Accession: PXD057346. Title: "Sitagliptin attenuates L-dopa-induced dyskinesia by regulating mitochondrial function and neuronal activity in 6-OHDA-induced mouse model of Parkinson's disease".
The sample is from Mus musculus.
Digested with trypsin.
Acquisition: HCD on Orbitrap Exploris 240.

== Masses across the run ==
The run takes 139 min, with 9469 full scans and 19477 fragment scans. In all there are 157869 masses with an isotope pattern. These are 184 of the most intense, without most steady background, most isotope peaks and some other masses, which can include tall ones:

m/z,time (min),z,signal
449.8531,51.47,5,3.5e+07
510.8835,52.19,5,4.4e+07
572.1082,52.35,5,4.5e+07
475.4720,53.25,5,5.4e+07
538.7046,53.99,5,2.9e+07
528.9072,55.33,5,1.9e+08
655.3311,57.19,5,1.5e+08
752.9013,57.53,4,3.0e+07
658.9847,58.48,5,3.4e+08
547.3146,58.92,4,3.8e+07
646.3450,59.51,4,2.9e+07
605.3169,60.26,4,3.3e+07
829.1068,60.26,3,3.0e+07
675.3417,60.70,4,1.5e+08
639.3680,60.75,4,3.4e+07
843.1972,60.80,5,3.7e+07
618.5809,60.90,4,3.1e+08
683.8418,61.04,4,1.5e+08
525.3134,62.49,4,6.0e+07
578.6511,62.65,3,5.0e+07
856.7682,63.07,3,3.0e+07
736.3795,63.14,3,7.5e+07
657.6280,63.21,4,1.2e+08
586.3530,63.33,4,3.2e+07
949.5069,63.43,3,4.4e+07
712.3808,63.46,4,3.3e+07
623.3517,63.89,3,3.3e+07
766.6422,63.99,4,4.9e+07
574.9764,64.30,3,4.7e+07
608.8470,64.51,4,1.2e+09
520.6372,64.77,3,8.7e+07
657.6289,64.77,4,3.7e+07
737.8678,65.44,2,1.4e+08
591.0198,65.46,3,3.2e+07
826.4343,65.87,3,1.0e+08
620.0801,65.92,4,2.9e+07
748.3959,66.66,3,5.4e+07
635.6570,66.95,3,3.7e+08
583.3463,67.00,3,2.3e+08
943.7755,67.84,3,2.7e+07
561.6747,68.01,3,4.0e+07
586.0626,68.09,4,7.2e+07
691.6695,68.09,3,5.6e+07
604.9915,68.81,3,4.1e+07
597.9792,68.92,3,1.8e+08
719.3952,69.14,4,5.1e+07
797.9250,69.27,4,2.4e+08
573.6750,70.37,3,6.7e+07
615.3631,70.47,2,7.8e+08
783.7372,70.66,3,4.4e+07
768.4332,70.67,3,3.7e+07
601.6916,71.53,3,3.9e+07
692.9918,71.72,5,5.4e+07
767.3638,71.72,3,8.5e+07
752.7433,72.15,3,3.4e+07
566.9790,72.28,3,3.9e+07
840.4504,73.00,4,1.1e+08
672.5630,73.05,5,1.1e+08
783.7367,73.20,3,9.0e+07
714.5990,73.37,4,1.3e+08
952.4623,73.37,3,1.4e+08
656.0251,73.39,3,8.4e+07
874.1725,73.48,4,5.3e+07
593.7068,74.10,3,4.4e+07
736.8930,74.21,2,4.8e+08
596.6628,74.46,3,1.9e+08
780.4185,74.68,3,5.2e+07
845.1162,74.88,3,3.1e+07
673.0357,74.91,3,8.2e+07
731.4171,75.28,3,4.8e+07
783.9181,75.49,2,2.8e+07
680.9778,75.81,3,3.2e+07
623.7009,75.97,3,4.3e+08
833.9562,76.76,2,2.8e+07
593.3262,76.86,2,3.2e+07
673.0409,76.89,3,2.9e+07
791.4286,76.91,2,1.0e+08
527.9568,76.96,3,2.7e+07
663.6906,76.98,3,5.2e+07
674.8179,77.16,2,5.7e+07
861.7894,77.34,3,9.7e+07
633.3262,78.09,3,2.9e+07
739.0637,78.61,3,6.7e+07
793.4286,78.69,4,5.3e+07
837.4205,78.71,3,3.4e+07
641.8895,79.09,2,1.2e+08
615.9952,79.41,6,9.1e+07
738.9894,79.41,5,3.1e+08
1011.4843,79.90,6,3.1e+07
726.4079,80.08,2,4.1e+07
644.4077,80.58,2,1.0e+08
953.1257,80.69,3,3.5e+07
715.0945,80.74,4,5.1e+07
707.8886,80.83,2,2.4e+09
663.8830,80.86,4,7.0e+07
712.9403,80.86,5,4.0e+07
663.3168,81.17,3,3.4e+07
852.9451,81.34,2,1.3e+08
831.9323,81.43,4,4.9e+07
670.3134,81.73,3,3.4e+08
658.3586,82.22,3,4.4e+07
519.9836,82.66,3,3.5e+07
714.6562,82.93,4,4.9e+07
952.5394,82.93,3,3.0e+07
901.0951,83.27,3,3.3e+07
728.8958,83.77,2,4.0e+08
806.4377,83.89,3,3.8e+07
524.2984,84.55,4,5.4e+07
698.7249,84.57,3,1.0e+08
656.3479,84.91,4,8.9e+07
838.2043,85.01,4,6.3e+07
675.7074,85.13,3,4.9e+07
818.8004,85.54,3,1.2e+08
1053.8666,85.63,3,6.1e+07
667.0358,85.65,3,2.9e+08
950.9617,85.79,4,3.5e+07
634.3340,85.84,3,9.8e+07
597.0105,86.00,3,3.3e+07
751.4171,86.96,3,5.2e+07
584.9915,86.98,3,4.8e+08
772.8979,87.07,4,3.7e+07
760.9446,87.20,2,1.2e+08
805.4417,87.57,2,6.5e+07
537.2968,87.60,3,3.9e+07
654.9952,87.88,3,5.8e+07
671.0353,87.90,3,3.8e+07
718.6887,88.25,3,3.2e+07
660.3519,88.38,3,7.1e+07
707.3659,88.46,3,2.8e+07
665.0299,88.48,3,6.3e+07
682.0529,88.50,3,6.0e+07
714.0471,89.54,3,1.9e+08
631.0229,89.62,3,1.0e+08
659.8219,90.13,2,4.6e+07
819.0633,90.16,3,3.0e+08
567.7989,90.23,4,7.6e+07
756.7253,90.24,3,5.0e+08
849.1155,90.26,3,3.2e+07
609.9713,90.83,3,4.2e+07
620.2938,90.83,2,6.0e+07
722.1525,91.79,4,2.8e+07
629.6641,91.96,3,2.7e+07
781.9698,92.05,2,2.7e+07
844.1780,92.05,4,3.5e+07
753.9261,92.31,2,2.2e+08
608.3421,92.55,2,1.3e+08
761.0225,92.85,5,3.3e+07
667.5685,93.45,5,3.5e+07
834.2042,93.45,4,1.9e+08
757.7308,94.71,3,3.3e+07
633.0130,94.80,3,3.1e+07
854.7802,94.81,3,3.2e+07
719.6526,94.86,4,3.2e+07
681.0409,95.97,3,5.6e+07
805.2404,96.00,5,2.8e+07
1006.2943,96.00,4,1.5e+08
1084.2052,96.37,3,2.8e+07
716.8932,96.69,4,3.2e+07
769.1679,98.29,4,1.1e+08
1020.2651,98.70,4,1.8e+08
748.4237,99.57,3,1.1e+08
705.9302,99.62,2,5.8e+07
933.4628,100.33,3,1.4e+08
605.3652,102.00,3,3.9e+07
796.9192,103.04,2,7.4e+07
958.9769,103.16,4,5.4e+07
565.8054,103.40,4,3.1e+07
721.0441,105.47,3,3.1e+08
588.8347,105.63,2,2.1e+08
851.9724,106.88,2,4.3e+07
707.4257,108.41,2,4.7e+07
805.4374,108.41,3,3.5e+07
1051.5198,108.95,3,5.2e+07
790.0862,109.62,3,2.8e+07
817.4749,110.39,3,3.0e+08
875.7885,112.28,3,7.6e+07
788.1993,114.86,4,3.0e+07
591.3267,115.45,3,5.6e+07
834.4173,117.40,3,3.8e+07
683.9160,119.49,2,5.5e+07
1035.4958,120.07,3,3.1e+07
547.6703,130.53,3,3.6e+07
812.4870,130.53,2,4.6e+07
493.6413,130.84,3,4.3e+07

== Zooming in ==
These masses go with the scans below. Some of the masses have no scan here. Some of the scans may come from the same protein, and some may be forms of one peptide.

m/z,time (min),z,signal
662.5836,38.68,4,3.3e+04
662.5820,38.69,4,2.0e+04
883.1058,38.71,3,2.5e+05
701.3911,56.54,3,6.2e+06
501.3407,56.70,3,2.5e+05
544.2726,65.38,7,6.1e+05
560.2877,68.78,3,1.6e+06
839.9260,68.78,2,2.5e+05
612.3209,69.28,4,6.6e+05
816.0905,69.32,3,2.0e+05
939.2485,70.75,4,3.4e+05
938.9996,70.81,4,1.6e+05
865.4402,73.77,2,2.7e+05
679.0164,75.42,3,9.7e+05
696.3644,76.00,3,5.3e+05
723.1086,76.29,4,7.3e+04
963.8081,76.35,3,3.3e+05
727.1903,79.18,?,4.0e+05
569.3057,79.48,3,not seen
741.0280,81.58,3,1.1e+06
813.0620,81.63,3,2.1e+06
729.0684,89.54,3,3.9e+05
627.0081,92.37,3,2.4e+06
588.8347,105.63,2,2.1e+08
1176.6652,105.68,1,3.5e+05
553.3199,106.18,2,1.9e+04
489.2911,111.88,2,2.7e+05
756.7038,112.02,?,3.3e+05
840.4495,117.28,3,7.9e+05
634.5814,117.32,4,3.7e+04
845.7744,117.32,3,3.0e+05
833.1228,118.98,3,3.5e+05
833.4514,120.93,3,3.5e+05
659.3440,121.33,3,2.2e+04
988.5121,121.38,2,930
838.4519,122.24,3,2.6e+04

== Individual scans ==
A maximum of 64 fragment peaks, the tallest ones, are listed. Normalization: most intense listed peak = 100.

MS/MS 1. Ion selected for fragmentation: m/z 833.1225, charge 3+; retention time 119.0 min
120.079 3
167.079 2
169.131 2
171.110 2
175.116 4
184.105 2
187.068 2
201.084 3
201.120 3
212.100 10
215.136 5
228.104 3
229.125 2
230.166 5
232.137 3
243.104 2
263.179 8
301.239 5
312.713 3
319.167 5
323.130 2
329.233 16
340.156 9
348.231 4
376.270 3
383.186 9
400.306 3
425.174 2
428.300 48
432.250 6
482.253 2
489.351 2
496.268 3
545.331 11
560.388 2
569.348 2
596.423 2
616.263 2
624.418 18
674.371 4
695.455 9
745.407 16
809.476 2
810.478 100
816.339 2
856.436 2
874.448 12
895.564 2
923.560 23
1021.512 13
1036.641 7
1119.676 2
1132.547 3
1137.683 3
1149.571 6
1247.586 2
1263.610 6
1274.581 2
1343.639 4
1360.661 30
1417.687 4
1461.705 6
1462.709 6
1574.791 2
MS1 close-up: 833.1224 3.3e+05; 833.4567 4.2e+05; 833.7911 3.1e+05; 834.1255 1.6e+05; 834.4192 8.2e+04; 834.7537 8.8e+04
Top candidate: [+229.1629]-VVPVADIITPNQFEAELLSGR, probability 0.99
Assignments: 120.079 -> imm(F), 171.110 -> int(VA), 175.116 -> y1, 184.105 -> int(PN-CO), 187.068 -> int(AD), 201.084 -> int(EA), 201.120 -> int(LS), 212.100 -> int(PN), 215.136 -> int(IT), 230.166 -> cleaved tag, 232.137 -> y2, 243.104 -> int(NQ), 301.239 -> a1, 319.167 -> y3, 329.233 -> b1, 340.156 -> int(PNQ), 383.186 -> int(PVAD), 400.306 -> a2, 428.300 -> b2, 432.250 -> y4, 496.268 -> int(PVADI), 545.331 -> y5, 596.423 -> a4, 616.263 -> int(PNQFE), 624.418 -> b4, 674.371 -> y6, 695.455 -> b5, 745.407 -> y7, 810.478 -> b6, 856.436 -> y8-H2O, 874.448 -> y8, 895.564 -> a7, 923.560 -> b7, 1021.512 -> y9, 1036.641 -> b8, 1119.676 -> b9-H2O, 1132.547 -> y10-NH3, 1137.683 -> b9, 1149.571 -> y10, 1263.610 -> y11, 1343.639 -> y12-NH3, 1360.661 -> y12, 1461.705 -> y13, 1462.709 -> y13 13C, 1574.791 -> y14

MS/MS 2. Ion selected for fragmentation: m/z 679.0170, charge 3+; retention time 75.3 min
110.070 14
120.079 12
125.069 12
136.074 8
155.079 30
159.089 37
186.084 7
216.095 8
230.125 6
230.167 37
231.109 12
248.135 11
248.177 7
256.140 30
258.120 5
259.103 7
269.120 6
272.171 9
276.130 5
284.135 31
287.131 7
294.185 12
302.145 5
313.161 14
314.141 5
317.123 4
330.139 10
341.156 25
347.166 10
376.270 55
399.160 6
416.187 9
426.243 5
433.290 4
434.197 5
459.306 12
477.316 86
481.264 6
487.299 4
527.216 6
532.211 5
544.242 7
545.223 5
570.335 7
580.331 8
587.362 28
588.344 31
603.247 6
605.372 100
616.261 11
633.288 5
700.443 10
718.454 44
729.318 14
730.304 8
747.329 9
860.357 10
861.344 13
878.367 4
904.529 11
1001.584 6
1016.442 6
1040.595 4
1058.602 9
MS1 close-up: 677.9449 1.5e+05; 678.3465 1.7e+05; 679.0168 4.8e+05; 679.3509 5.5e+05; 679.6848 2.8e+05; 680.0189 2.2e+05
Top candidate: QFASQANMVGPWIQTK[+229.1629], probability 0.99
Assignments: 120.079 -> imm(F), 155.079 -> int(GP), 159.089 -> imm(W), 186.084 -> int(AN), 216.095 -> int(SQ), 230.167 -> cleaved tag, 248.135 -> a2, 256.140 -> int(PW-CO), 258.120 -> b2-H2O, 259.103 -> b2-NH3, 269.120 -> int(ASQ-H2O), 276.130 -> b2, 284.135 -> int(PW), 287.131 -> int(ASQ), 294.185 -> y3-H2O 2+, 314.141 -> int(QAN), 317.123 -> int(ANM), 330.139 -> b3-NH3, 341.156 -> int(GPW), 347.166 -> b3, 376.270 -> y1, 416.187 -> b4-H2O, 434.197 -> b4, 459.306 -> y2-H2O, 477.316 -> y2, 544.242 -> b5-H2O, 545.223 -> b5-NH3, 570.335 -> y8-H2O 2+, 587.362 -> y3-H2O, 588.344 -> y3-NH3, 605.372 -> y3, 616.261 -> b6-NH3, 633.288 -> b6, 700.443 -> y4-H2O, 718.454 -> y4, 729.318 -> b7-H2O, 730.304 -> b7-NH3, 747.329 -> b7, 860.357 -> b8-H2O, 861.344 -> b8-NH3, 878.367 -> b8, 904.529 -> y5, 1001.584 -> y6, 1016.442 -> b10-H2O, 1040.595 -> y7-H2O, 1058.602 -> y7

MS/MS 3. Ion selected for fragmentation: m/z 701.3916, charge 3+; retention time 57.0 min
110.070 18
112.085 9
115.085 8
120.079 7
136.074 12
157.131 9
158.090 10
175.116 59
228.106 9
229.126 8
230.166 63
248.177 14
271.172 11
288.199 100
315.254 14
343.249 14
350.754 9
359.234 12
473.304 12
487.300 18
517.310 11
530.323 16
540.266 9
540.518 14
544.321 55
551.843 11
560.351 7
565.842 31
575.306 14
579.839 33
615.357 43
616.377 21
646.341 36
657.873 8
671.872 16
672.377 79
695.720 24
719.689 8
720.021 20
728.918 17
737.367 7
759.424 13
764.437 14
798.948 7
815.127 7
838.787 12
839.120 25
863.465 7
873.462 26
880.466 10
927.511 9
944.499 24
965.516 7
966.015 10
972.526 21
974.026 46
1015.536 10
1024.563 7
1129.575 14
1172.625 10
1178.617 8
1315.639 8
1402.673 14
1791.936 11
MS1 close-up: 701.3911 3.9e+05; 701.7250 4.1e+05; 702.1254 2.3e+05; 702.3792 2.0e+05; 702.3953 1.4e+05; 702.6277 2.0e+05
Top candidate: [+229.1629]-IK[+229.1629]SGENAANIASELAR, probability 0.99
Assignments: 112.085 -> imm(R-NH3), 158.090 -> y1-NH3, 175.116 -> y1, 229.126 -> y2-NH3, 230.166 -> cleaved tag, 315.254 -> a1, 343.249 -> b1, 350.754 -> b2 2+, 359.234 -> y3, 487.300 -> b5 2+, 544.321 -> b6 2+, 575.306 -> y5, 579.839 -> b7 2+, 615.357 -> b8 2+, 646.341 -> y6, 672.377 -> b9 2+, 695.720 -> prec-NH3 3+, 728.918 -> b10 2+, 759.424 -> y7, 764.437 -> b11 2+, 798.948 -> b12-H2O 2+, 863.465 -> b13-H2O 2+, 873.462 -> y8, 880.466 -> y15 2+, 944.499 -> y9, 1015.536 -> y10, 1129.575 -> y11, 1315.639 -> y13, 1402.673 -> y14

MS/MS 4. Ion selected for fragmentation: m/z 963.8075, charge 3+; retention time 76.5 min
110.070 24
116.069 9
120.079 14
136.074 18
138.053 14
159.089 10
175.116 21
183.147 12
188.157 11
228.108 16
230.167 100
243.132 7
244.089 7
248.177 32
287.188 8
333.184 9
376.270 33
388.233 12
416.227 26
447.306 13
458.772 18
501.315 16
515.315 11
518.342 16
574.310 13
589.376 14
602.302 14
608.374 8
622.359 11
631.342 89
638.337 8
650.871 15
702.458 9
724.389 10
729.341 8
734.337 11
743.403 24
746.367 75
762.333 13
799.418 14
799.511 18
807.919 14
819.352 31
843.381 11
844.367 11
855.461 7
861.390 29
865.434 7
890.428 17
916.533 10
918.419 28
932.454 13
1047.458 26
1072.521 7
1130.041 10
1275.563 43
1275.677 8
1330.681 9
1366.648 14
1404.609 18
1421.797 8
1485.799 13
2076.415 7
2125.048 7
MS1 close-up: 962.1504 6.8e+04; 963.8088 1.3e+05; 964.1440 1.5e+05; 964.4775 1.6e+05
Top candidate: [+229.1629]-GEWC[+57.0215]GVELDEPLGK[+229.1629]N[+0.9840]DGAVAGTR, probability 0.99
Assignments: 159.089 -> imm(W), 175.116 -> y1, 230.167 -> cleaved tag, 243.132 -> int(EL), 244.089 -> int(DGA), 287.188 -> b1, 333.184 -> y3, 388.233 -> a2, 416.227 -> b2, 574.310 -> a3, 602.302 -> b3, 631.342 -> y7, 638.337 -> y11 2+, 729.341 -> y8-NH3, 734.337 -> a4, 743.403 -> y13 2+, 746.367 -> y8, 762.333 -> b4, 799.418 -> y14-NH3 2+, 807.919 -> y14 2+, 819.352 -> b5, 843.381 -> y9-H2O, 844.367 -> y9-NH3, 855.461 -> int(PLGK[+229.1629]N[+0.9840]D), 861.390 -> y9, 865.434 -> y15 2+, 890.428 -> a6, 918.419 -> b6, 1047.458 -> b7, 1072.521 -> b15 2+, 1130.041 -> b16 2+, 1275.563 -> b9, 1275.677 -> y11, 1404.609 -> b10, 1485.799 -> y13

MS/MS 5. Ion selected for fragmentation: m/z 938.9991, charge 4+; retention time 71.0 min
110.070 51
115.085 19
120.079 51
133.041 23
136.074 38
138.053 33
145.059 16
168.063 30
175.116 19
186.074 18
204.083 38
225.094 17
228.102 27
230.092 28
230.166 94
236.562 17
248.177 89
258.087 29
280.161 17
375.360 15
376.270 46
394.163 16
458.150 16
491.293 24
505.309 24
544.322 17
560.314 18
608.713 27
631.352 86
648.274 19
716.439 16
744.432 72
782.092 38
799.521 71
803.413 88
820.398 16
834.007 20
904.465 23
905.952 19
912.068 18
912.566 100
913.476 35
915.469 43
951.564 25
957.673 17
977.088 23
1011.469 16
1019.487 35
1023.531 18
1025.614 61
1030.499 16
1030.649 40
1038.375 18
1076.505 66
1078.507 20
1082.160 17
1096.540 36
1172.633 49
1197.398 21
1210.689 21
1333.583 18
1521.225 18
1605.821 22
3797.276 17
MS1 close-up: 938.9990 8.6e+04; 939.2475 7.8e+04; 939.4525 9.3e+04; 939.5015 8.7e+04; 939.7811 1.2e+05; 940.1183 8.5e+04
Top candidate: [+229.1629]-SLNSLC[+57.0215]DGPC[+57.0215]PC[+57.0215]LPEPEPLK[+229.1629]PK[+229.1629]AEK[+229.1629], probability 0.99
Assignments: 133.041 -> imm(C(cam)), 230.166 -> cleaved tag, 280.161 -> y3-NH3 2+, 376.270 -> y1, 505.309 -> y2, 544.322 -> b3, 608.713 -> y10 3+, 631.352 -> b4, 716.439 -> a5, 744.432 -> b5, 799.521 -> y8 2+, 904.465 -> b6, 912.566 -> y10 2+, 977.088 -> y11 2+, 1019.487 -> b7, 1025.614 -> y12 2+, 1030.649 -> y5, 1076.505 -> b8, 1082.160 -> y13 2+, 1210.689 -> y15 2+, 1333.583 -> b10

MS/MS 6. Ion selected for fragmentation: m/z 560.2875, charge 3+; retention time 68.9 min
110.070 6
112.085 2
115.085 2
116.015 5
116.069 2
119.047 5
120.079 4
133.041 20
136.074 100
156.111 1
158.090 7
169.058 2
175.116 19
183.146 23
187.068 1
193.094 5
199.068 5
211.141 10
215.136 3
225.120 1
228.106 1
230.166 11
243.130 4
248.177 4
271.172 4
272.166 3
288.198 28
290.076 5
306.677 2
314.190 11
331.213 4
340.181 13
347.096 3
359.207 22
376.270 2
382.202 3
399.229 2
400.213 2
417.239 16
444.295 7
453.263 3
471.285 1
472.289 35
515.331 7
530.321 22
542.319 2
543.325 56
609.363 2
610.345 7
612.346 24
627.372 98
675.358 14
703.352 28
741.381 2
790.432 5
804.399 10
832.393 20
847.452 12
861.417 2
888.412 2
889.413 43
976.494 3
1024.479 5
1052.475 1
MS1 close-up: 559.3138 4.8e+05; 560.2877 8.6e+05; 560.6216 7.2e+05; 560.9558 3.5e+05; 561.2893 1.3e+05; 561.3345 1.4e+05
Top candidate: [+229.1629]-ELAC[+57.0215]EGYPIELR, probability 0.99
Assignments: 112.085 -> imm(R-NH3), 133.041 -> imm(C(cam)), 136.074 -> imm(Y), 158.090 -> y1-NH3, 169.058 -> int(EG-H2O), 175.116 -> y1, 183.146 -> int(PI-CO), 187.068 -> int(EG), 211.141 -> int(PI), 215.136 -> int(IE-CO), 225.120 -> int(IE-H2O), 230.166 -> cleaved tag, 243.130 -> int(IE), 271.172 -> y2-NH3, 288.198 -> y2, 290.076 -> int(C[+57.0215]E), 314.190 -> y5 2+, 331.213 -> a1, 340.181 -> int(PIE), 347.096 -> int(C[+57.0215]EG), 359.207 -> b1, 399.229 -> y3-H2O, 400.213 -> y3-NH3, 417.239 -> y3, 444.295 -> a2, 453.263 -> int(PIEL), 472.289 -> b2, 515.331 -> a3, 530.321 -> y4, 543.325 -> b3, 609.363 -> y5-H2O, 610.345 -> y5-NH3, 627.372 -> y5, 675.358 -> a4, 703.352 -> b4, 790.432 -> y6, 804.399 -> a5, 832.393 -> b5, 847.452 -> y7, 861.417 -> a6, 889.413 -> b6, 976.494 -> y8, 1024.479 -> a7, 1052.475 -> b7

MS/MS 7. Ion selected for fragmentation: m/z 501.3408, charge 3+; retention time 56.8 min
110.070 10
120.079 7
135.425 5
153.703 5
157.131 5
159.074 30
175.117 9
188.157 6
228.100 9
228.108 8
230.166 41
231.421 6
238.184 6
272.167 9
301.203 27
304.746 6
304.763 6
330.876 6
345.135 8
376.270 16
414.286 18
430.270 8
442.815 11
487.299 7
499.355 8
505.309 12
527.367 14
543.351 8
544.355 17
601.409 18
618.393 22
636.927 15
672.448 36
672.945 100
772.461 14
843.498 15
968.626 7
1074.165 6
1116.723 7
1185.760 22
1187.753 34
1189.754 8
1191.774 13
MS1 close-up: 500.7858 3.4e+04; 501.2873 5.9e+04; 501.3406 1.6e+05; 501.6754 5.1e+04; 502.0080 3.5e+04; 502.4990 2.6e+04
Top candidate: [+229.1629]-ALLK[+229.1629]LEK[+229.1629], probability 0.90
Assignments: 230.166 -> cleaved tag, 301.203 -> b1, 376.270 -> y1, 414.286 -> b2, 442.815 -> b4 2+, 487.299 -> y2-H2O, 499.355 -> b5 2+, 505.309 -> y2, 527.367 -> b3, 601.409 -> y6 2+, 618.393 -> y3

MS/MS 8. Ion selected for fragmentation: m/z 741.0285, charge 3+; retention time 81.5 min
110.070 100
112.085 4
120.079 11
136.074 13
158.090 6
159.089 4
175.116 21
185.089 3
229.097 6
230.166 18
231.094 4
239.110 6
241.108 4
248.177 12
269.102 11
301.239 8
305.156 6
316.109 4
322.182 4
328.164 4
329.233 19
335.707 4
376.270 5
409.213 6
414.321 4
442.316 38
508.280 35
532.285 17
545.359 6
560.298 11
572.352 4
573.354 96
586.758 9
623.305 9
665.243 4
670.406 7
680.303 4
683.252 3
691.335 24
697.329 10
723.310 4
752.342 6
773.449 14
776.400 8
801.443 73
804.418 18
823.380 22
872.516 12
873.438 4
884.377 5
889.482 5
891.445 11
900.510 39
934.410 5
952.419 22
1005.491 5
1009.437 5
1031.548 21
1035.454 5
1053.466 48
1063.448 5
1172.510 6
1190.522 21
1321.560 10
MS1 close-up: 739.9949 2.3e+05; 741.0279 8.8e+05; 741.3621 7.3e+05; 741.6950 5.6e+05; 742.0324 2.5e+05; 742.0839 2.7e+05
Top candidate: [+229.1629]-VIMPMVMHTEAEDVSFR, probability 0.99
Assignments: 110.070 -> imm(H), 112.085 -> imm(R-NH3), 120.079 -> imm(F), 158.090 -> y1-NH3, 175.116 -> y1, 229.097 -> int(MP), 230.166 -> cleaved tag, 231.094 -> int(TE), 239.110 -> int(HT), 241.108 -> int(MH-CO), 269.102 -> int(MH), 301.239 -> a1, 305.156 -> y2-NH3, 316.109 -> int(AED), 322.182 -> y2, 328.164 -> int(PMV), 329.233 -> b1, 409.213 -> y3, 414.321 -> a2, 442.316 -> b2, 508.280 -> y4, 545.359 -> a3, 573.354 -> b3, 586.758 -> y10-H2O 2+, 623.305 -> y5, 670.406 -> b4, 752.342 -> y6, 773.449 -> a5, 801.443 -> b5, 823.380 -> y7, 872.516 -> a6, 900.510 -> b6, 934.410 -> y8-H2O, 952.419 -> y8, 1031.548 -> b7, 1035.454 -> y9-H2O, 1053.466 -> y9, 1172.510 -> y10-H2O, 1190.522 -> y10, 1321.560 -> y11

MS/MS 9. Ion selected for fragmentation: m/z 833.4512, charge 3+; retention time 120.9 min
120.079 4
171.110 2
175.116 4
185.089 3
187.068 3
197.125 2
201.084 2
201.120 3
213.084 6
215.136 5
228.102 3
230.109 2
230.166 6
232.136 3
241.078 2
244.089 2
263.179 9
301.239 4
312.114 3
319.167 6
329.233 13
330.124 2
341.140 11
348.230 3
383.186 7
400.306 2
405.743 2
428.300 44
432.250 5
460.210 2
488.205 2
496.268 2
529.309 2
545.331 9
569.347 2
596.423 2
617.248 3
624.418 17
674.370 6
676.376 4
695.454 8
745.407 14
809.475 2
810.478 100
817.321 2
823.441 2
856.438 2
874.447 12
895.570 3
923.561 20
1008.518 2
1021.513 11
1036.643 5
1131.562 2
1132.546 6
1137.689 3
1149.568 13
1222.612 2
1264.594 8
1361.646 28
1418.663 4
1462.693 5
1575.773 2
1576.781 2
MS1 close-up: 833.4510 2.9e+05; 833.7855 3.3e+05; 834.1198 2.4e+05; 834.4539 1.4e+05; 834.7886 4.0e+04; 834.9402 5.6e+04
Compared with scan 1, the neutral mass is about 0.99 Da heavier. The peaks in common include that scan's y3, y4, y5, y6, y7, y8, y9 and y10. Moved by the same mass: that scan's y11 to 1264.594, y12 to 1361.646, y13 to 1462.693, y14 to 1575.773.
Top candidate: [+229.1629]-VVPVADIITPN[+0.9840]QFEAELLSGR, probability 0.99
Assignments: 120.079 -> imm(F), 171.110 -> int(VA), 175.116 -> y1, 185.089 -> int(PN[+0.9840]-CO), 187.068 -> int(AD), 197.125 -> int(VP), 201.084 -> int(EA), 201.120 -> int(LS), 213.084 -> int(PN[+0.9840]), 215.136 -> int(IT), 230.166 -> cleaved tag, 232.136 -> y2, 244.089 -> int(N[+0.9840]Q), 301.239 -> a1, 312.114 -> int(EAE-H2O), 319.167 -> y3, 329.233 -> b1, 330.124 -> int(EAE), 341.140 -> int(PN[+0.9840]Q), 383.186 -> int(PVAD), 400.306 -> a2, 428.300 -> b2, 432.250 -> y4, 488.205 -> int(PN[+0.9840]QF), 496.268 -> int(PVADI), 545.331 -> y5, 596.423 -> a4, 617.248 -> int(PN[+0.9840]QFE), 624.418 -> b4, 674.370 -> y6, 695.454 -> b5, 745.407 -> y7, 810.478 -> b6, 856.438 -> y8-H2O, 874.447 -> y8, 895.570 -> a7, 923.561 -> b7, 1021.513 -> y9, 1036.643 -> b8, 1131.562 -> y10-H2O, 1132.546 -> y10-NH3, 1137.689 -> b9, 1149.568 -> y10, 1264.594 -> y11, 1361.646 -> y12, 1462.693 -> y13, 1575.773 -> y14, 1576.781 -> y14 13C

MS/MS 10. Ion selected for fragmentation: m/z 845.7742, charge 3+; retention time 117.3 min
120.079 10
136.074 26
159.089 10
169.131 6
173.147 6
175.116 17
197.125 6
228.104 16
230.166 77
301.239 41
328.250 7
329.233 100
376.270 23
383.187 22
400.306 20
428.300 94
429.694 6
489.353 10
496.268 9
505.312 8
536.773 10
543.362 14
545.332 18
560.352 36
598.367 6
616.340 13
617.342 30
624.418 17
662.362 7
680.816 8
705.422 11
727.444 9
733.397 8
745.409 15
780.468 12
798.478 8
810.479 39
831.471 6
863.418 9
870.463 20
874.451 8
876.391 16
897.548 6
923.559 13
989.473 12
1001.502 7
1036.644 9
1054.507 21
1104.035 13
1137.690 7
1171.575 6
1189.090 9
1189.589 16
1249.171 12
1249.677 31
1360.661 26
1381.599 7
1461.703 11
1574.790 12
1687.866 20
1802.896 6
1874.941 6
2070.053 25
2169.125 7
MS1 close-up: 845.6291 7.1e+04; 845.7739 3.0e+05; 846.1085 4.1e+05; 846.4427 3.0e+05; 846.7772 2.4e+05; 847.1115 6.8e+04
Compared with scan 1, the neutral mass is about 37.96 Da heavier. The peaks in common include that scan's b4, b6, b7, b8, b9, y1, y5 and y7.
Top candidate: [+229.1629]-VVPVADIITPNQFEAELLSGR plus a calcium ion in place of two protons (+37.947 Da), site not determined, probability 0.90
Assignments: 120.079 -> imm(F), 169.131 -> int(VP-CO), 175.116 -> y1, 197.125 -> int(VP), 230.166 -> cleaved tag, 301.239 -> a1, 329.233 -> b1, 383.187 -> int(PVAD), 400.306 -> a2, 428.300 -> b2, 496.268 -> int(PVADI), 545.332 -> y5, 624.418 -> b4, 745.409 -> y7, 810.479 -> b6, 863.418 -> y15 2+, 923.559 -> b7, 1036.644 -> b8, 1054.507 -> y19 2+, 1104.035 -> y20 2+, 1137.690 -> b9

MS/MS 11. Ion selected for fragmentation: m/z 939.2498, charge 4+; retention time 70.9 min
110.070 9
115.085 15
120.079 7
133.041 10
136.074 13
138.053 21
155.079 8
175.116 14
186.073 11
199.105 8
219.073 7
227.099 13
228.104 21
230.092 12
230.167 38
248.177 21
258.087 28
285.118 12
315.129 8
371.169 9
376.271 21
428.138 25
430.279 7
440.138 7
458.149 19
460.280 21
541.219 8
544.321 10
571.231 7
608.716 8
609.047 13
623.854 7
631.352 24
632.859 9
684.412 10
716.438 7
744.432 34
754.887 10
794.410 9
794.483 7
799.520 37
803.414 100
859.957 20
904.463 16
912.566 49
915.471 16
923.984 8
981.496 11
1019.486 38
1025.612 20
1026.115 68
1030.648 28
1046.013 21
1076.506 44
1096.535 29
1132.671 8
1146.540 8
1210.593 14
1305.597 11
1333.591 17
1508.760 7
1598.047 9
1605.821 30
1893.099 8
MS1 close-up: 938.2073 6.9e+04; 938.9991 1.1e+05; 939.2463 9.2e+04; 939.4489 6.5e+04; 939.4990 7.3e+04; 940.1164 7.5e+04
Top candidate: [+229.1629]-SLNSLC[+57.0215]DGPC[+57.0215]PC[+57.0215]LPEPEPLK[+229.1629]PK[+229.1629]AEK[+229.1629] via the M+1 peak, probability 0.99
Assignments: 133.041 -> imm(C(cam)), 230.167 -> cleaved tag, 371.169 -> int(PC[+57.0215]L), 376.271 -> y1, 430.279 -> b2, 544.321 -> b3, 608.716 -> y10 3+, 609.047 -> y10 3+ 13C, 631.352 -> b4, 716.438 -> a5, 744.432 -> b5, 794.483 -> int(PEPLK[+229.1629]), 799.520 -> y8 2+, 904.463 -> b6, 912.566 -> y10 2+, 1019.486 -> b7, 1025.612 -> y12 2+, 1026.115 -> y12 2+ 13C, 1030.648 -> y5, 1076.506 -> b8, 1305.597 -> a10, 1333.591 -> b10, 1598.047 -> y8

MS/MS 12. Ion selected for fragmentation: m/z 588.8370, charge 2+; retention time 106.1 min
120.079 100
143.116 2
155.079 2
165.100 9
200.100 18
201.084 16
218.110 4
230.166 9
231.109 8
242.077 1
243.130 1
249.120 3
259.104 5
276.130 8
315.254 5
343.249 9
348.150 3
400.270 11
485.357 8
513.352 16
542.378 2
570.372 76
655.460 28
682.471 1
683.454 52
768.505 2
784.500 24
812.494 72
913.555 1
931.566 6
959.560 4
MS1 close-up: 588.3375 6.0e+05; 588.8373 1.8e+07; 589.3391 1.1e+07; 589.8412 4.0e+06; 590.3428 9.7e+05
Top candidate: [+229.1629]-LGLGLEFQA, probability 0.99
Assignments: 120.079 -> imm(F), 200.100 -> y2-H2O, 201.084 -> y2-NH3, 218.110 -> y2, 230.166 -> cleaved tag, 243.130 -> int(LE), 276.130 -> int(FQ), 315.254 -> a1, 343.249 -> b1, 348.150 -> y3-NH3, 400.270 -> b2, 485.357 -> a3, 513.352 -> b3, 542.378 -> a4, 570.372 -> b4, 655.460 -> a5, 683.454 -> b5, 784.500 -> a6, 812.494 -> b6, 931.566 -> a7, 959.560 -> b7

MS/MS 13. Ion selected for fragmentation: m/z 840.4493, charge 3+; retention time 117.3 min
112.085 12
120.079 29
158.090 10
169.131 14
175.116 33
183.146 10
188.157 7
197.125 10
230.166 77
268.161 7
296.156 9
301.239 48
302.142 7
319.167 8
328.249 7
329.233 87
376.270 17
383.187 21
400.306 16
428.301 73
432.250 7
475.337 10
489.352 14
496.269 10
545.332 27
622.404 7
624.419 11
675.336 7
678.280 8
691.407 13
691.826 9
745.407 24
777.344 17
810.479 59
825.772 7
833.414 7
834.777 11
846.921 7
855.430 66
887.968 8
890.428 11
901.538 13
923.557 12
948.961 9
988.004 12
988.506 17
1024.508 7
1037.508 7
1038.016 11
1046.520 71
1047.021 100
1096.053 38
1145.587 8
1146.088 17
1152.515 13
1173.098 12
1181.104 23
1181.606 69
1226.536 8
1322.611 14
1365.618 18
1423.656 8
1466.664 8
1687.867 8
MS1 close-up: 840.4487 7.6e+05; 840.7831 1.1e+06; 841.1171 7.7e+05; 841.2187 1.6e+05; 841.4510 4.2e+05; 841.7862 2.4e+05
Top candidate: no reliable match

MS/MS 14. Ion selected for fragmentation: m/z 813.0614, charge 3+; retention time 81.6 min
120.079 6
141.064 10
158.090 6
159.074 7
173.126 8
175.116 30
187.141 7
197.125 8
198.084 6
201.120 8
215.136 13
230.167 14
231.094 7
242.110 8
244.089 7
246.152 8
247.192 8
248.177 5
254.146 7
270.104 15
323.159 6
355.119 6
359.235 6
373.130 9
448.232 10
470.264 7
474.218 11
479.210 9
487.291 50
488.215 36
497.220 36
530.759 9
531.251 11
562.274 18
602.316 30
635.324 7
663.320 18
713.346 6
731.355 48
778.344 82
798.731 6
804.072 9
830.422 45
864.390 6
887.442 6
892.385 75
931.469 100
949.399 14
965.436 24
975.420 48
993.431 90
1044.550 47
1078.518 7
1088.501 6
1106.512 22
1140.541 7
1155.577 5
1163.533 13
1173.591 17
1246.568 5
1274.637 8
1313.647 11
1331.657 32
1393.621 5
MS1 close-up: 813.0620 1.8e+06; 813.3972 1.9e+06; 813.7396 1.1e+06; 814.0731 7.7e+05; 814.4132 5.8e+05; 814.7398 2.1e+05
Top candidate: [+229.1629]-W[+31.9898]NTDNTLGTEITVEDQLAR, probability 0.90
Assignments: 141.064 -> int(GT-H2O), 158.090 -> y1-NH3, 159.074 -> int(GT), 173.126 -> int(TV-CO), 175.116 -> y1, 187.141 -> int(TL-CO), 197.125 -> int(TL-H2O), 201.120 -> int(TV), 215.136 -> int(TL), 230.167 -> cleaved tag, 231.094 -> int(TE), 244.089 -> int(DQ), 246.152 -> y2, 355.119 -> int(EDQ-H2O), 359.235 -> y3, 373.130 -> int(EDQ), 448.232 -> b1, 470.264 -> y4-NH3, 487.291 -> y4, 562.274 -> b2, 602.316 -> y5, 635.324 -> a3, 663.320 -> b3, 713.346 -> y6-H2O, 731.355 -> y6, 778.344 -> b4, 830.422 -> y7, 864.390 -> a5, 892.385 -> b5, 931.469 -> y8, 965.436 -> a6, 975.420 -> b6-H2O, 993.431 -> b6, 1044.550 -> y9, 1078.518 -> a7, 1088.501 -> b7-H2O, 1106.512 -> b7, 1155.577 -> y10-H2O, 1163.533 -> b8, 1173.591 -> y10, 1246.568 -> b9-H2O, 1274.637 -> y11, 1313.647 -> y12-H2O, 1331.657 -> y12, 1393.621 -> b10

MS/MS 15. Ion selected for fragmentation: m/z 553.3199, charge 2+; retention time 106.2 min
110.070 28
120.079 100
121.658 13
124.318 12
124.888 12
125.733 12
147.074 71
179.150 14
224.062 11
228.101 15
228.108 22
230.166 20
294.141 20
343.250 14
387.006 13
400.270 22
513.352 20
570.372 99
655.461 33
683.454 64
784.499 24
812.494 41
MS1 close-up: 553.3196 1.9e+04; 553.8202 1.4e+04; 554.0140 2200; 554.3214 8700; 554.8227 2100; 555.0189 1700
Relative to scan 12, the neutral mass is about 71.03 Da lighter. The peaks in common include scan 12's b1, b2, b3, b4, b5 and b6. Shifted by that mass: scan 12's y2 to 147.074 (y1 here).
Top candidate: [+229.1629]-LGLGLEFQ, probability 0.99
Assignments: 120.079 -> imm(F), 147.074 -> y1, 230.166 -> cleaved tag, 294.141 -> y2, 343.250 -> b1, 400.270 -> b2, 513.352 -> b3, 570.372 -> b4, 655.461 -> a5, 683.454 -> b5, 784.499 -> a6, 812.494 -> b6

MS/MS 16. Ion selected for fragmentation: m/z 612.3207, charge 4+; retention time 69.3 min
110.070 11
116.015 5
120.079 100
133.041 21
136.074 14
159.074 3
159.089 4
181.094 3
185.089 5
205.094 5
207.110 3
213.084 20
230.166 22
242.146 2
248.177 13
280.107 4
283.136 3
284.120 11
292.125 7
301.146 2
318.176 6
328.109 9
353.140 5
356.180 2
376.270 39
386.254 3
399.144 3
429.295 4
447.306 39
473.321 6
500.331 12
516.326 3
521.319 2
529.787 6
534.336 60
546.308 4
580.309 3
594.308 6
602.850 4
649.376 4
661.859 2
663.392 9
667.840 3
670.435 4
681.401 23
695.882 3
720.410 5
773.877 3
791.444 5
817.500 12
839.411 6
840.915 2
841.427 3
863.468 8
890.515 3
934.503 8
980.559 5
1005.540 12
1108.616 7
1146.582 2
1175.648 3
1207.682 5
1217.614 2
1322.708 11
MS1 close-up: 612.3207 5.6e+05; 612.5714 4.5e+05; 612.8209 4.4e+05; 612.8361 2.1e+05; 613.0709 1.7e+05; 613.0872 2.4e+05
Top candidate: FGIAAK[+229.1629]YQVDPDAC[+57.0215]FSAK[+229.1629], probability 0.99
Assignments: 120.079 -> imm(F), 133.041 -> imm(C(cam)), 136.074 -> imm(Y), 159.074 -> int(SA), 185.089 -> int(DP-CO), 205.094 -> b2, 213.084 -> int(DP), 230.166 -> cleaved tag, 242.146 -> int(GIA), 284.120 -> int(PDA), 292.125 -> int(YQ), 318.176 -> b3, 328.109 -> int(DPD), 376.270 -> y1, 399.144 -> int(DPDA), 429.295 -> y2-H2O, 447.306 -> y2, 500.331 -> int(AAK[+229.1629]), 516.326 -> y3-H2O, 521.319 -> int(K[+229.1629]Y), 534.336 -> y3, 649.376 -> int(K[+229.1629]YQ), 661.859 -> b10 2+, 663.392 -> y4-H2O, 681.401 -> y4, 720.410 -> int(AK[+229.1629]YQ), 817.500 -> b6, 841.427 -> y5, 980.559 -> b7, 1108.616 -> b8, 1207.682 -> b9, 1322.708 -> b10

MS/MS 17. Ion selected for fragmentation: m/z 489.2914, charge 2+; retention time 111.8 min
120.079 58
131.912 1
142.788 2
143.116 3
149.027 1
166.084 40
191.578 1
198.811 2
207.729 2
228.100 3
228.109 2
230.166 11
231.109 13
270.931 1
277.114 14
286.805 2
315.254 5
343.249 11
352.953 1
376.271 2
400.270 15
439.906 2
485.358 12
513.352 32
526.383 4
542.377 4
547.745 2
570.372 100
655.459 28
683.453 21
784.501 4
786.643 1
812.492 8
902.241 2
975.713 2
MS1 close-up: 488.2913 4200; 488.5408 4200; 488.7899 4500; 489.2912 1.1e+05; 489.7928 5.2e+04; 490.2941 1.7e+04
Relative to scan 15, the neutral mass is about 128.06 Da lighter. Shared peaks include scan 15's b1, b2, b3, b4, b5 and b6. Moved by the same mass: scan 15's y2 to 166.084 (y1 here).
Top candidate: [+229.1629]-LGLGLEF, probability 0.99
Assignments: 120.079 -> imm(F), 166.084 -> y1, 230.166 -> cleaved tag, 277.114 -> y2-H2O, 315.254 -> a1, 343.249 -> b1, 400.270 -> b2, 485.358 -> a3, 513.352 -> b3, 542.377 -> a4, 570.372 -> b4, 655.459 -> a5, 683.453 -> b5, 784.501 -> a6, 812.492 -> b6

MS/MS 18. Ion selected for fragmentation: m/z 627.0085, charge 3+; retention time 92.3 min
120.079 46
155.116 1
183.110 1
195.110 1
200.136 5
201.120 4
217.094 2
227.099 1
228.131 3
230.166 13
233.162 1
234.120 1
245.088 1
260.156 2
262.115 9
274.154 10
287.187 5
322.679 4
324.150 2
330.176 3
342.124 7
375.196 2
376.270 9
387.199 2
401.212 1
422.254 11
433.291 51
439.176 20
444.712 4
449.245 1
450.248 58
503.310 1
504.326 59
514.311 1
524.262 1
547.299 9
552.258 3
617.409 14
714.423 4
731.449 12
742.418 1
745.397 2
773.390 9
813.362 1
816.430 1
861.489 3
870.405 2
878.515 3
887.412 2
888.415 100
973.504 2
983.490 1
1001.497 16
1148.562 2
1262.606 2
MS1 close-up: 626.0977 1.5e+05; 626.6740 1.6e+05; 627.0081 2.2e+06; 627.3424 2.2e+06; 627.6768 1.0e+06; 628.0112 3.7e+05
Top candidate: [+229.1629]-GYPPEDIFNLAGK[+229.1629], probability 0.99
Assignments: 120.079 -> imm(F), 195.110 -> int(PP), 200.136 -> int(NL-CO), 227.099 -> int(PE), 228.131 -> int(NL), 230.166 -> cleaved tag, 234.120 -> int(FN-CO), 262.115 -> int(FN), 287.187 -> b1, 324.150 -> int(PPE), 342.124 -> int(PED), 375.196 -> int(IFN), 376.270 -> y1, 422.254 -> a2, 433.291 -> y2, 439.176 -> int(PPED), 450.248 -> b2, 504.326 -> y3, 547.299 -> b3, 552.258 -> int(PPEDI), 617.409 -> y4, 714.423 -> y5-NH3, 731.449 -> y5, 745.397 -> a5, 773.390 -> b5, 861.489 -> y6-NH3, 870.405 -> b6-H2O, 878.515 -> y6, 888.415 -> b6, 973.504 -> a7, 983.490 -> b7-H2O, 1001.497 -> b7, 1148.562 -> b8, 1262.606 -> b9

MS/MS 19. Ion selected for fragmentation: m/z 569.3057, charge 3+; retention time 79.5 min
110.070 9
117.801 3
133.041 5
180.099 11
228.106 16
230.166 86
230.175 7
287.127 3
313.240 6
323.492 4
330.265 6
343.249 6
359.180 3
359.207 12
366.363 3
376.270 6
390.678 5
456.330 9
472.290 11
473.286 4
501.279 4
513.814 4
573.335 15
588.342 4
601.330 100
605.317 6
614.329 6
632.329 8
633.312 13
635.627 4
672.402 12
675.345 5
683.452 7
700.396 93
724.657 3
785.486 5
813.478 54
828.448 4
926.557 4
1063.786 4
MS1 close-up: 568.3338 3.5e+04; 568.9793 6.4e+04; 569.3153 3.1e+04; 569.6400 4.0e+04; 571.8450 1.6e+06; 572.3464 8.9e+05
Top candidate: [+229.1629]-ELEVLLM[+15.9949]C[+57.0215]N[-17.0265]K[+229.1629], probability 0.75; or none of these, probability 0.25
Assignments: 133.041 -> imm(C(cam)), 230.166 -> cleaved tag, 359.207 -> b1, 376.270 -> y1, 390.678 -> y4 2+, 472.290 -> b2, 473.286 -> y2, 573.335 -> a3, 601.330 -> b3, 633.312 -> y3, 672.402 -> a4, 700.396 -> b4, 785.486 -> a5, 813.478 -> b5, 926.557 -> b6

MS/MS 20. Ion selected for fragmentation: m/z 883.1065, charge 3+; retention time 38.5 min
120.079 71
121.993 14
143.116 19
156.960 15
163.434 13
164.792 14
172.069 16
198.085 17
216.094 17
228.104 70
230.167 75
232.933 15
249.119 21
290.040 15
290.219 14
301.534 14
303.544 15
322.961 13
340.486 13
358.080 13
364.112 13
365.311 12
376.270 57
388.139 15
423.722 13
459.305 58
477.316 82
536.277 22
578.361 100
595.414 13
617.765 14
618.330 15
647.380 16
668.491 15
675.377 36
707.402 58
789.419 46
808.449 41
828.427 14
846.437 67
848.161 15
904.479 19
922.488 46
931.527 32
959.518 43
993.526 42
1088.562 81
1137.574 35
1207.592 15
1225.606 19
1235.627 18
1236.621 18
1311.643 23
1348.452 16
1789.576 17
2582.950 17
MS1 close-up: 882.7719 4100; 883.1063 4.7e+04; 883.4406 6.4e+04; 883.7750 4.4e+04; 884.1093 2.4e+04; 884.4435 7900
Top candidate: TK[+229.1629]SENGLEFTSSGSANTETTK[+229.1629], probability 0.90; or K[+229.1629]TSENGLEFTSSGSANTETTK[+229.1629], probability 0.05
Assignments for the first candidate: 120.079 -> imm(F), 172.069 -> int(NG), 198.085 -> int(NT-H2O), 216.094 -> int(NT), 230.167 -> cleaved tag, 249.119 -> int(FT), 376.270 -> y1, 388.139 -> int(SENG), 423.722 -> b6 2+, 459.305 -> b2, 477.316 -> y2, 578.361 -> y3, 647.380 -> a4, 675.377 -> b4, 707.402 -> y4, 789.419 -> b5, 808.449 -> y5, 828.427 -> b6-H2O, 846.437 -> b6, 904.479 -> y6-H2O, 922.488 -> y6, 931.527 -> a7, 959.518 -> b7, 993.526 -> y7, 1088.562 -> b8, 1137.574 -> y9, 1207.592 -> y10-NH3, 1235.627 -> b9, 1236.621 -> b9 13C, 1311.643 -> y11

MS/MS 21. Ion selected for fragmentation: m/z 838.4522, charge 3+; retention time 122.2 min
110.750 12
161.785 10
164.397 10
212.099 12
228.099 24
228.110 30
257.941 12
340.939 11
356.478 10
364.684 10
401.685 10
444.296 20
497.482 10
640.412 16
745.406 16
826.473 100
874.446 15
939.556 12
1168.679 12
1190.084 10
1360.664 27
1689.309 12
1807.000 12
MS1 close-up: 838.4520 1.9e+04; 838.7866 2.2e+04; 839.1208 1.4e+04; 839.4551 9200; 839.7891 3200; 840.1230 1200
Top candidate: none found

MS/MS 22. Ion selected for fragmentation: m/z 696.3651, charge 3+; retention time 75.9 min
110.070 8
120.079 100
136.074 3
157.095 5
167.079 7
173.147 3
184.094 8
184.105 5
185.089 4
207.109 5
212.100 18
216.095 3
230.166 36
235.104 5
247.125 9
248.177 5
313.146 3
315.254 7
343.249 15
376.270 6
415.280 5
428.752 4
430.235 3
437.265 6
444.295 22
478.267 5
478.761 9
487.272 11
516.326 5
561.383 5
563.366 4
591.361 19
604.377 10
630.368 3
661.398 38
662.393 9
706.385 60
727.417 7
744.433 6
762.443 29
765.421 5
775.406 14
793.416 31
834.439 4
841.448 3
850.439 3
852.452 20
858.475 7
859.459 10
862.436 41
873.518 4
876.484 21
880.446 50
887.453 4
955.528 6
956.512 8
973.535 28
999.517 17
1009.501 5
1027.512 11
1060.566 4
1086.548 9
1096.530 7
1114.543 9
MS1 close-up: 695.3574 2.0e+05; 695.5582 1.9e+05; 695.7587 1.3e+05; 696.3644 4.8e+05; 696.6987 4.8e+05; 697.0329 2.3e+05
Top candidate: [+229.1629]-LTFDSSFSPNTGK[+100.0160]K[+229.1629], probability 0.90
Assignments: 120.079 -> imm(F), 157.095 -> int(SP-CO), 167.079 -> int(SP-H2O), 184.105 -> int(PN-CO), 185.089 -> int(SP), 207.109 -> int(SF-CO), 212.100 -> int(PN), 216.095 -> int(NT), 230.166 -> cleaved tag, 235.104 -> int(SF), 313.146 -> int(PNT), 315.254 -> a1, 343.249 -> b1, 376.270 -> y1, 430.235 -> y5-NH3 2+, 444.295 -> b2, 478.267 -> y6-H2O 2+, 478.761 -> y6-NH3 2+, 487.272 -> y6 2+, 563.366 -> a3, 591.361 -> b3, 604.377 -> y2, 661.398 -> y3, 706.385 -> b4, 744.433 -> y4-H2O, 762.443 -> y4, 765.421 -> a5, 775.406 -> b5-H2O, 793.416 -> b5, 852.452 -> a6, 858.475 -> y5-H2O, 859.459 -> y5-NH3, 862.436 -> b6-H2O, 876.484 -> y5, 880.446 -> b6, 955.528 -> y6-H2O, 956.512 -> y6-NH3, 973.535 -> y6, 999.517 -> a7, 1009.501 -> b7-H2O, 1027.512 -> b7, 1060.566 -> y7, 1086.548 -> a8, 1096.530 -> b8-H2O, 1114.543 -> b8

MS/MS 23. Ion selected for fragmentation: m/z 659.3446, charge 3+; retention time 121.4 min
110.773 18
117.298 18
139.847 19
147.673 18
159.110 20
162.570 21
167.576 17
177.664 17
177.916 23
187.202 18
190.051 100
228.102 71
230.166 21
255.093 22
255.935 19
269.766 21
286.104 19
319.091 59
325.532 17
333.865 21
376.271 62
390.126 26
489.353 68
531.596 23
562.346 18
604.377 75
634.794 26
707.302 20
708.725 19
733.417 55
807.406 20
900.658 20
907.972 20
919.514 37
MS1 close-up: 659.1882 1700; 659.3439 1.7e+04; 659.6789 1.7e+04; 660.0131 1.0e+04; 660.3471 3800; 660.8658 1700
Top candidate: [+42.0106]-M[+15.9949]EAVLNELVSVEDLK[+229.1629], probability 0.99
Assignments: 190.051 -> b1, 230.166 -> cleaved tag, 255.093 -> b2-CH4SO, 319.091 -> b2, 376.271 -> y1, 390.126 -> b3, 489.353 -> y2, 604.377 -> y3, 733.417 -> y4, 919.514 -> y6

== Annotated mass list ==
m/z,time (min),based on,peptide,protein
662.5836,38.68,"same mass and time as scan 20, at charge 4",TK[+229.1629]SENGLEFTSSGSANTETTK[+229.1629],Vdac1
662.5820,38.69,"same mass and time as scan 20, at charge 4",TK[+229.1629]SENGLEFTSSGSANTETTK[+229.1629],Vdac1
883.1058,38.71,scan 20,TK[+229.1629]SENGLEFTSSGSANTETTK[+229.1629],Vdac1
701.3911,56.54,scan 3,[+229.1629]-IK[+229.1629]SGENAANIASELAR,Adgrl1
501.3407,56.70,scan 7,[+229.1629]-ALLK[+229.1629]LEK[+229.1629],Gps1
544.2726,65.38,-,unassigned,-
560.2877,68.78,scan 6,[+229.1629]-ELAC[+57.0215]EGYPIELR,Adgrl1
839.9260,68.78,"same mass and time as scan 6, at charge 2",[+229.1629]-ELAC[+57.0215]EGYPIELR,Adgrl1
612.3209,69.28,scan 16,FGIAAK[+229.1629]YQVDPDAC[+57.0215]FSAK[+229.1629],Vdac1
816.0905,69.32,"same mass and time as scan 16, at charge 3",FGIAAK[+229.1629]YQVDPDAC[+57.0215]FSAK[+229.1629],Vdac1
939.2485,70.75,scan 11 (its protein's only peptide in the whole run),[+229.1629]-SLNSLC[+57.0215]DGPC[+57.0215]PC[+57.0215]LPEPEPLK[+229.1629]PK[+229.1629]AEK[+229.1629] via the M+1 peak,Spock1 (rests on one peptide)
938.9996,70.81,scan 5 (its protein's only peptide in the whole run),[+229.1629]-SLNSLC[+57.0215]DGPC[+57.0215]PC[+57.0215]LPEPEPLK[+229.1629]PK[+229.1629]AEK[+229.1629],Spock1 (rests on one peptide)
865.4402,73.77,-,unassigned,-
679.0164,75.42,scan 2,QFASQANMVGPWIQTK[+229.1629],Actn4
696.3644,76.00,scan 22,[+229.1629]-LTFDSSFSPNTGK[+100.0160]K[+229.1629],Vdac1
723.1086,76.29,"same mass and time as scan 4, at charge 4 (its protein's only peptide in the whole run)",[+229.1629]-GEWC[+57.0215]GVELDEPLGK[+229.1629]N[+0.9840]DGAVAGTR,Clip1 (or a close relative) (rests on one peptide)
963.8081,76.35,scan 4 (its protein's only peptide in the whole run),[+229.1629]-GEWC[+57.0215]GVELDEPLGK[+229.1629]N[+0.9840]DGAVAGTR,Clip1 (or a close relative) (rests on one peptide)
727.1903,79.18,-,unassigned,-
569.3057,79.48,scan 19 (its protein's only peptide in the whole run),[+229.1629]-ELEVLLM[+15.9949]C[+57.0215]N[-17.0265]K[+229.1629] (uncertain),"Rpl32, if the peptide is right (rests on one peptide)"
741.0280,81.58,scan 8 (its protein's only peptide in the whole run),[+229.1629]-VIMPMVMHTEAEDVSFR,Nrxn3 (rests on one peptide)
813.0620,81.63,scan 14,[+229.1629]-W[+31.9898]NTDNTLGTEITVEDQLAR,Vdac1
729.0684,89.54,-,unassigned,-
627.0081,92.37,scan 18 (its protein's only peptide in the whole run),[+229.1629]-GYPPEDIFNLAGK[+229.1629],Nans (rests on one peptide)
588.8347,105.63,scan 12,[+229.1629]-LGLGLEFQA,Vdac1
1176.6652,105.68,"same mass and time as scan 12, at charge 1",[+229.1629]-LGLGLEFQA,Vdac1
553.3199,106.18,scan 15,[+229.1629]-LGLGLEFQ,Vdac1
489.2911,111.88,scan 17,[+229.1629]-LGLGLEF,Vdac1
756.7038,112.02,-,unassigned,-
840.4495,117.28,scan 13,unassigned,-
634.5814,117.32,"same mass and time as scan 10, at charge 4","[+229.1629]-VVPVADIITPNQFEAELLSGR plus a calcium ion in place of two protons (+37.947 Da), site not determined",Pdxk
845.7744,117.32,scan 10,"[+229.1629]-VVPVADIITPNQFEAELLSGR plus a calcium ion in place of two protons (+37.947 Da), site not determined",Pdxk
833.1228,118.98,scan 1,[+229.1629]-VVPVADIITPNQFEAELLSGR,Pdxk
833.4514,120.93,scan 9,[+229.1629]-VVPVADIITPN[+0.9840]QFEAELLSGR,Pdxk
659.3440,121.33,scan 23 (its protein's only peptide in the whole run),[+42.0106]-M[+15.9949]EAVLNELVSVEDLK[+229.1629],Fis1 (rests on one peptide)
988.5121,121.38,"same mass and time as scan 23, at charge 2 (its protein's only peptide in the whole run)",[+42.0106]-M[+15.9949]EAVLNELVSVEDLK[+229.1629],Fis1 (rests on one peptide)
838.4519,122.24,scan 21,unassigned,-

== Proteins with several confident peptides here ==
- Scans 3 and 6: 2 peptides of Adhesion G protein-coupled receptor L1 (Adgrl1, Q80TR1). These scans cover residues 38-49 and 539-554 of its 1466 residues.
- Scans 12, 14, 15, 16, 17, 20 and 22: 7 peptides of Non-selective voltage-gated ion channel VDAC1 (Vdac1, Q60932). These scans cover residues 46-66, 88-106, 110-123, 232-249 and 288-296 of its 296 residues.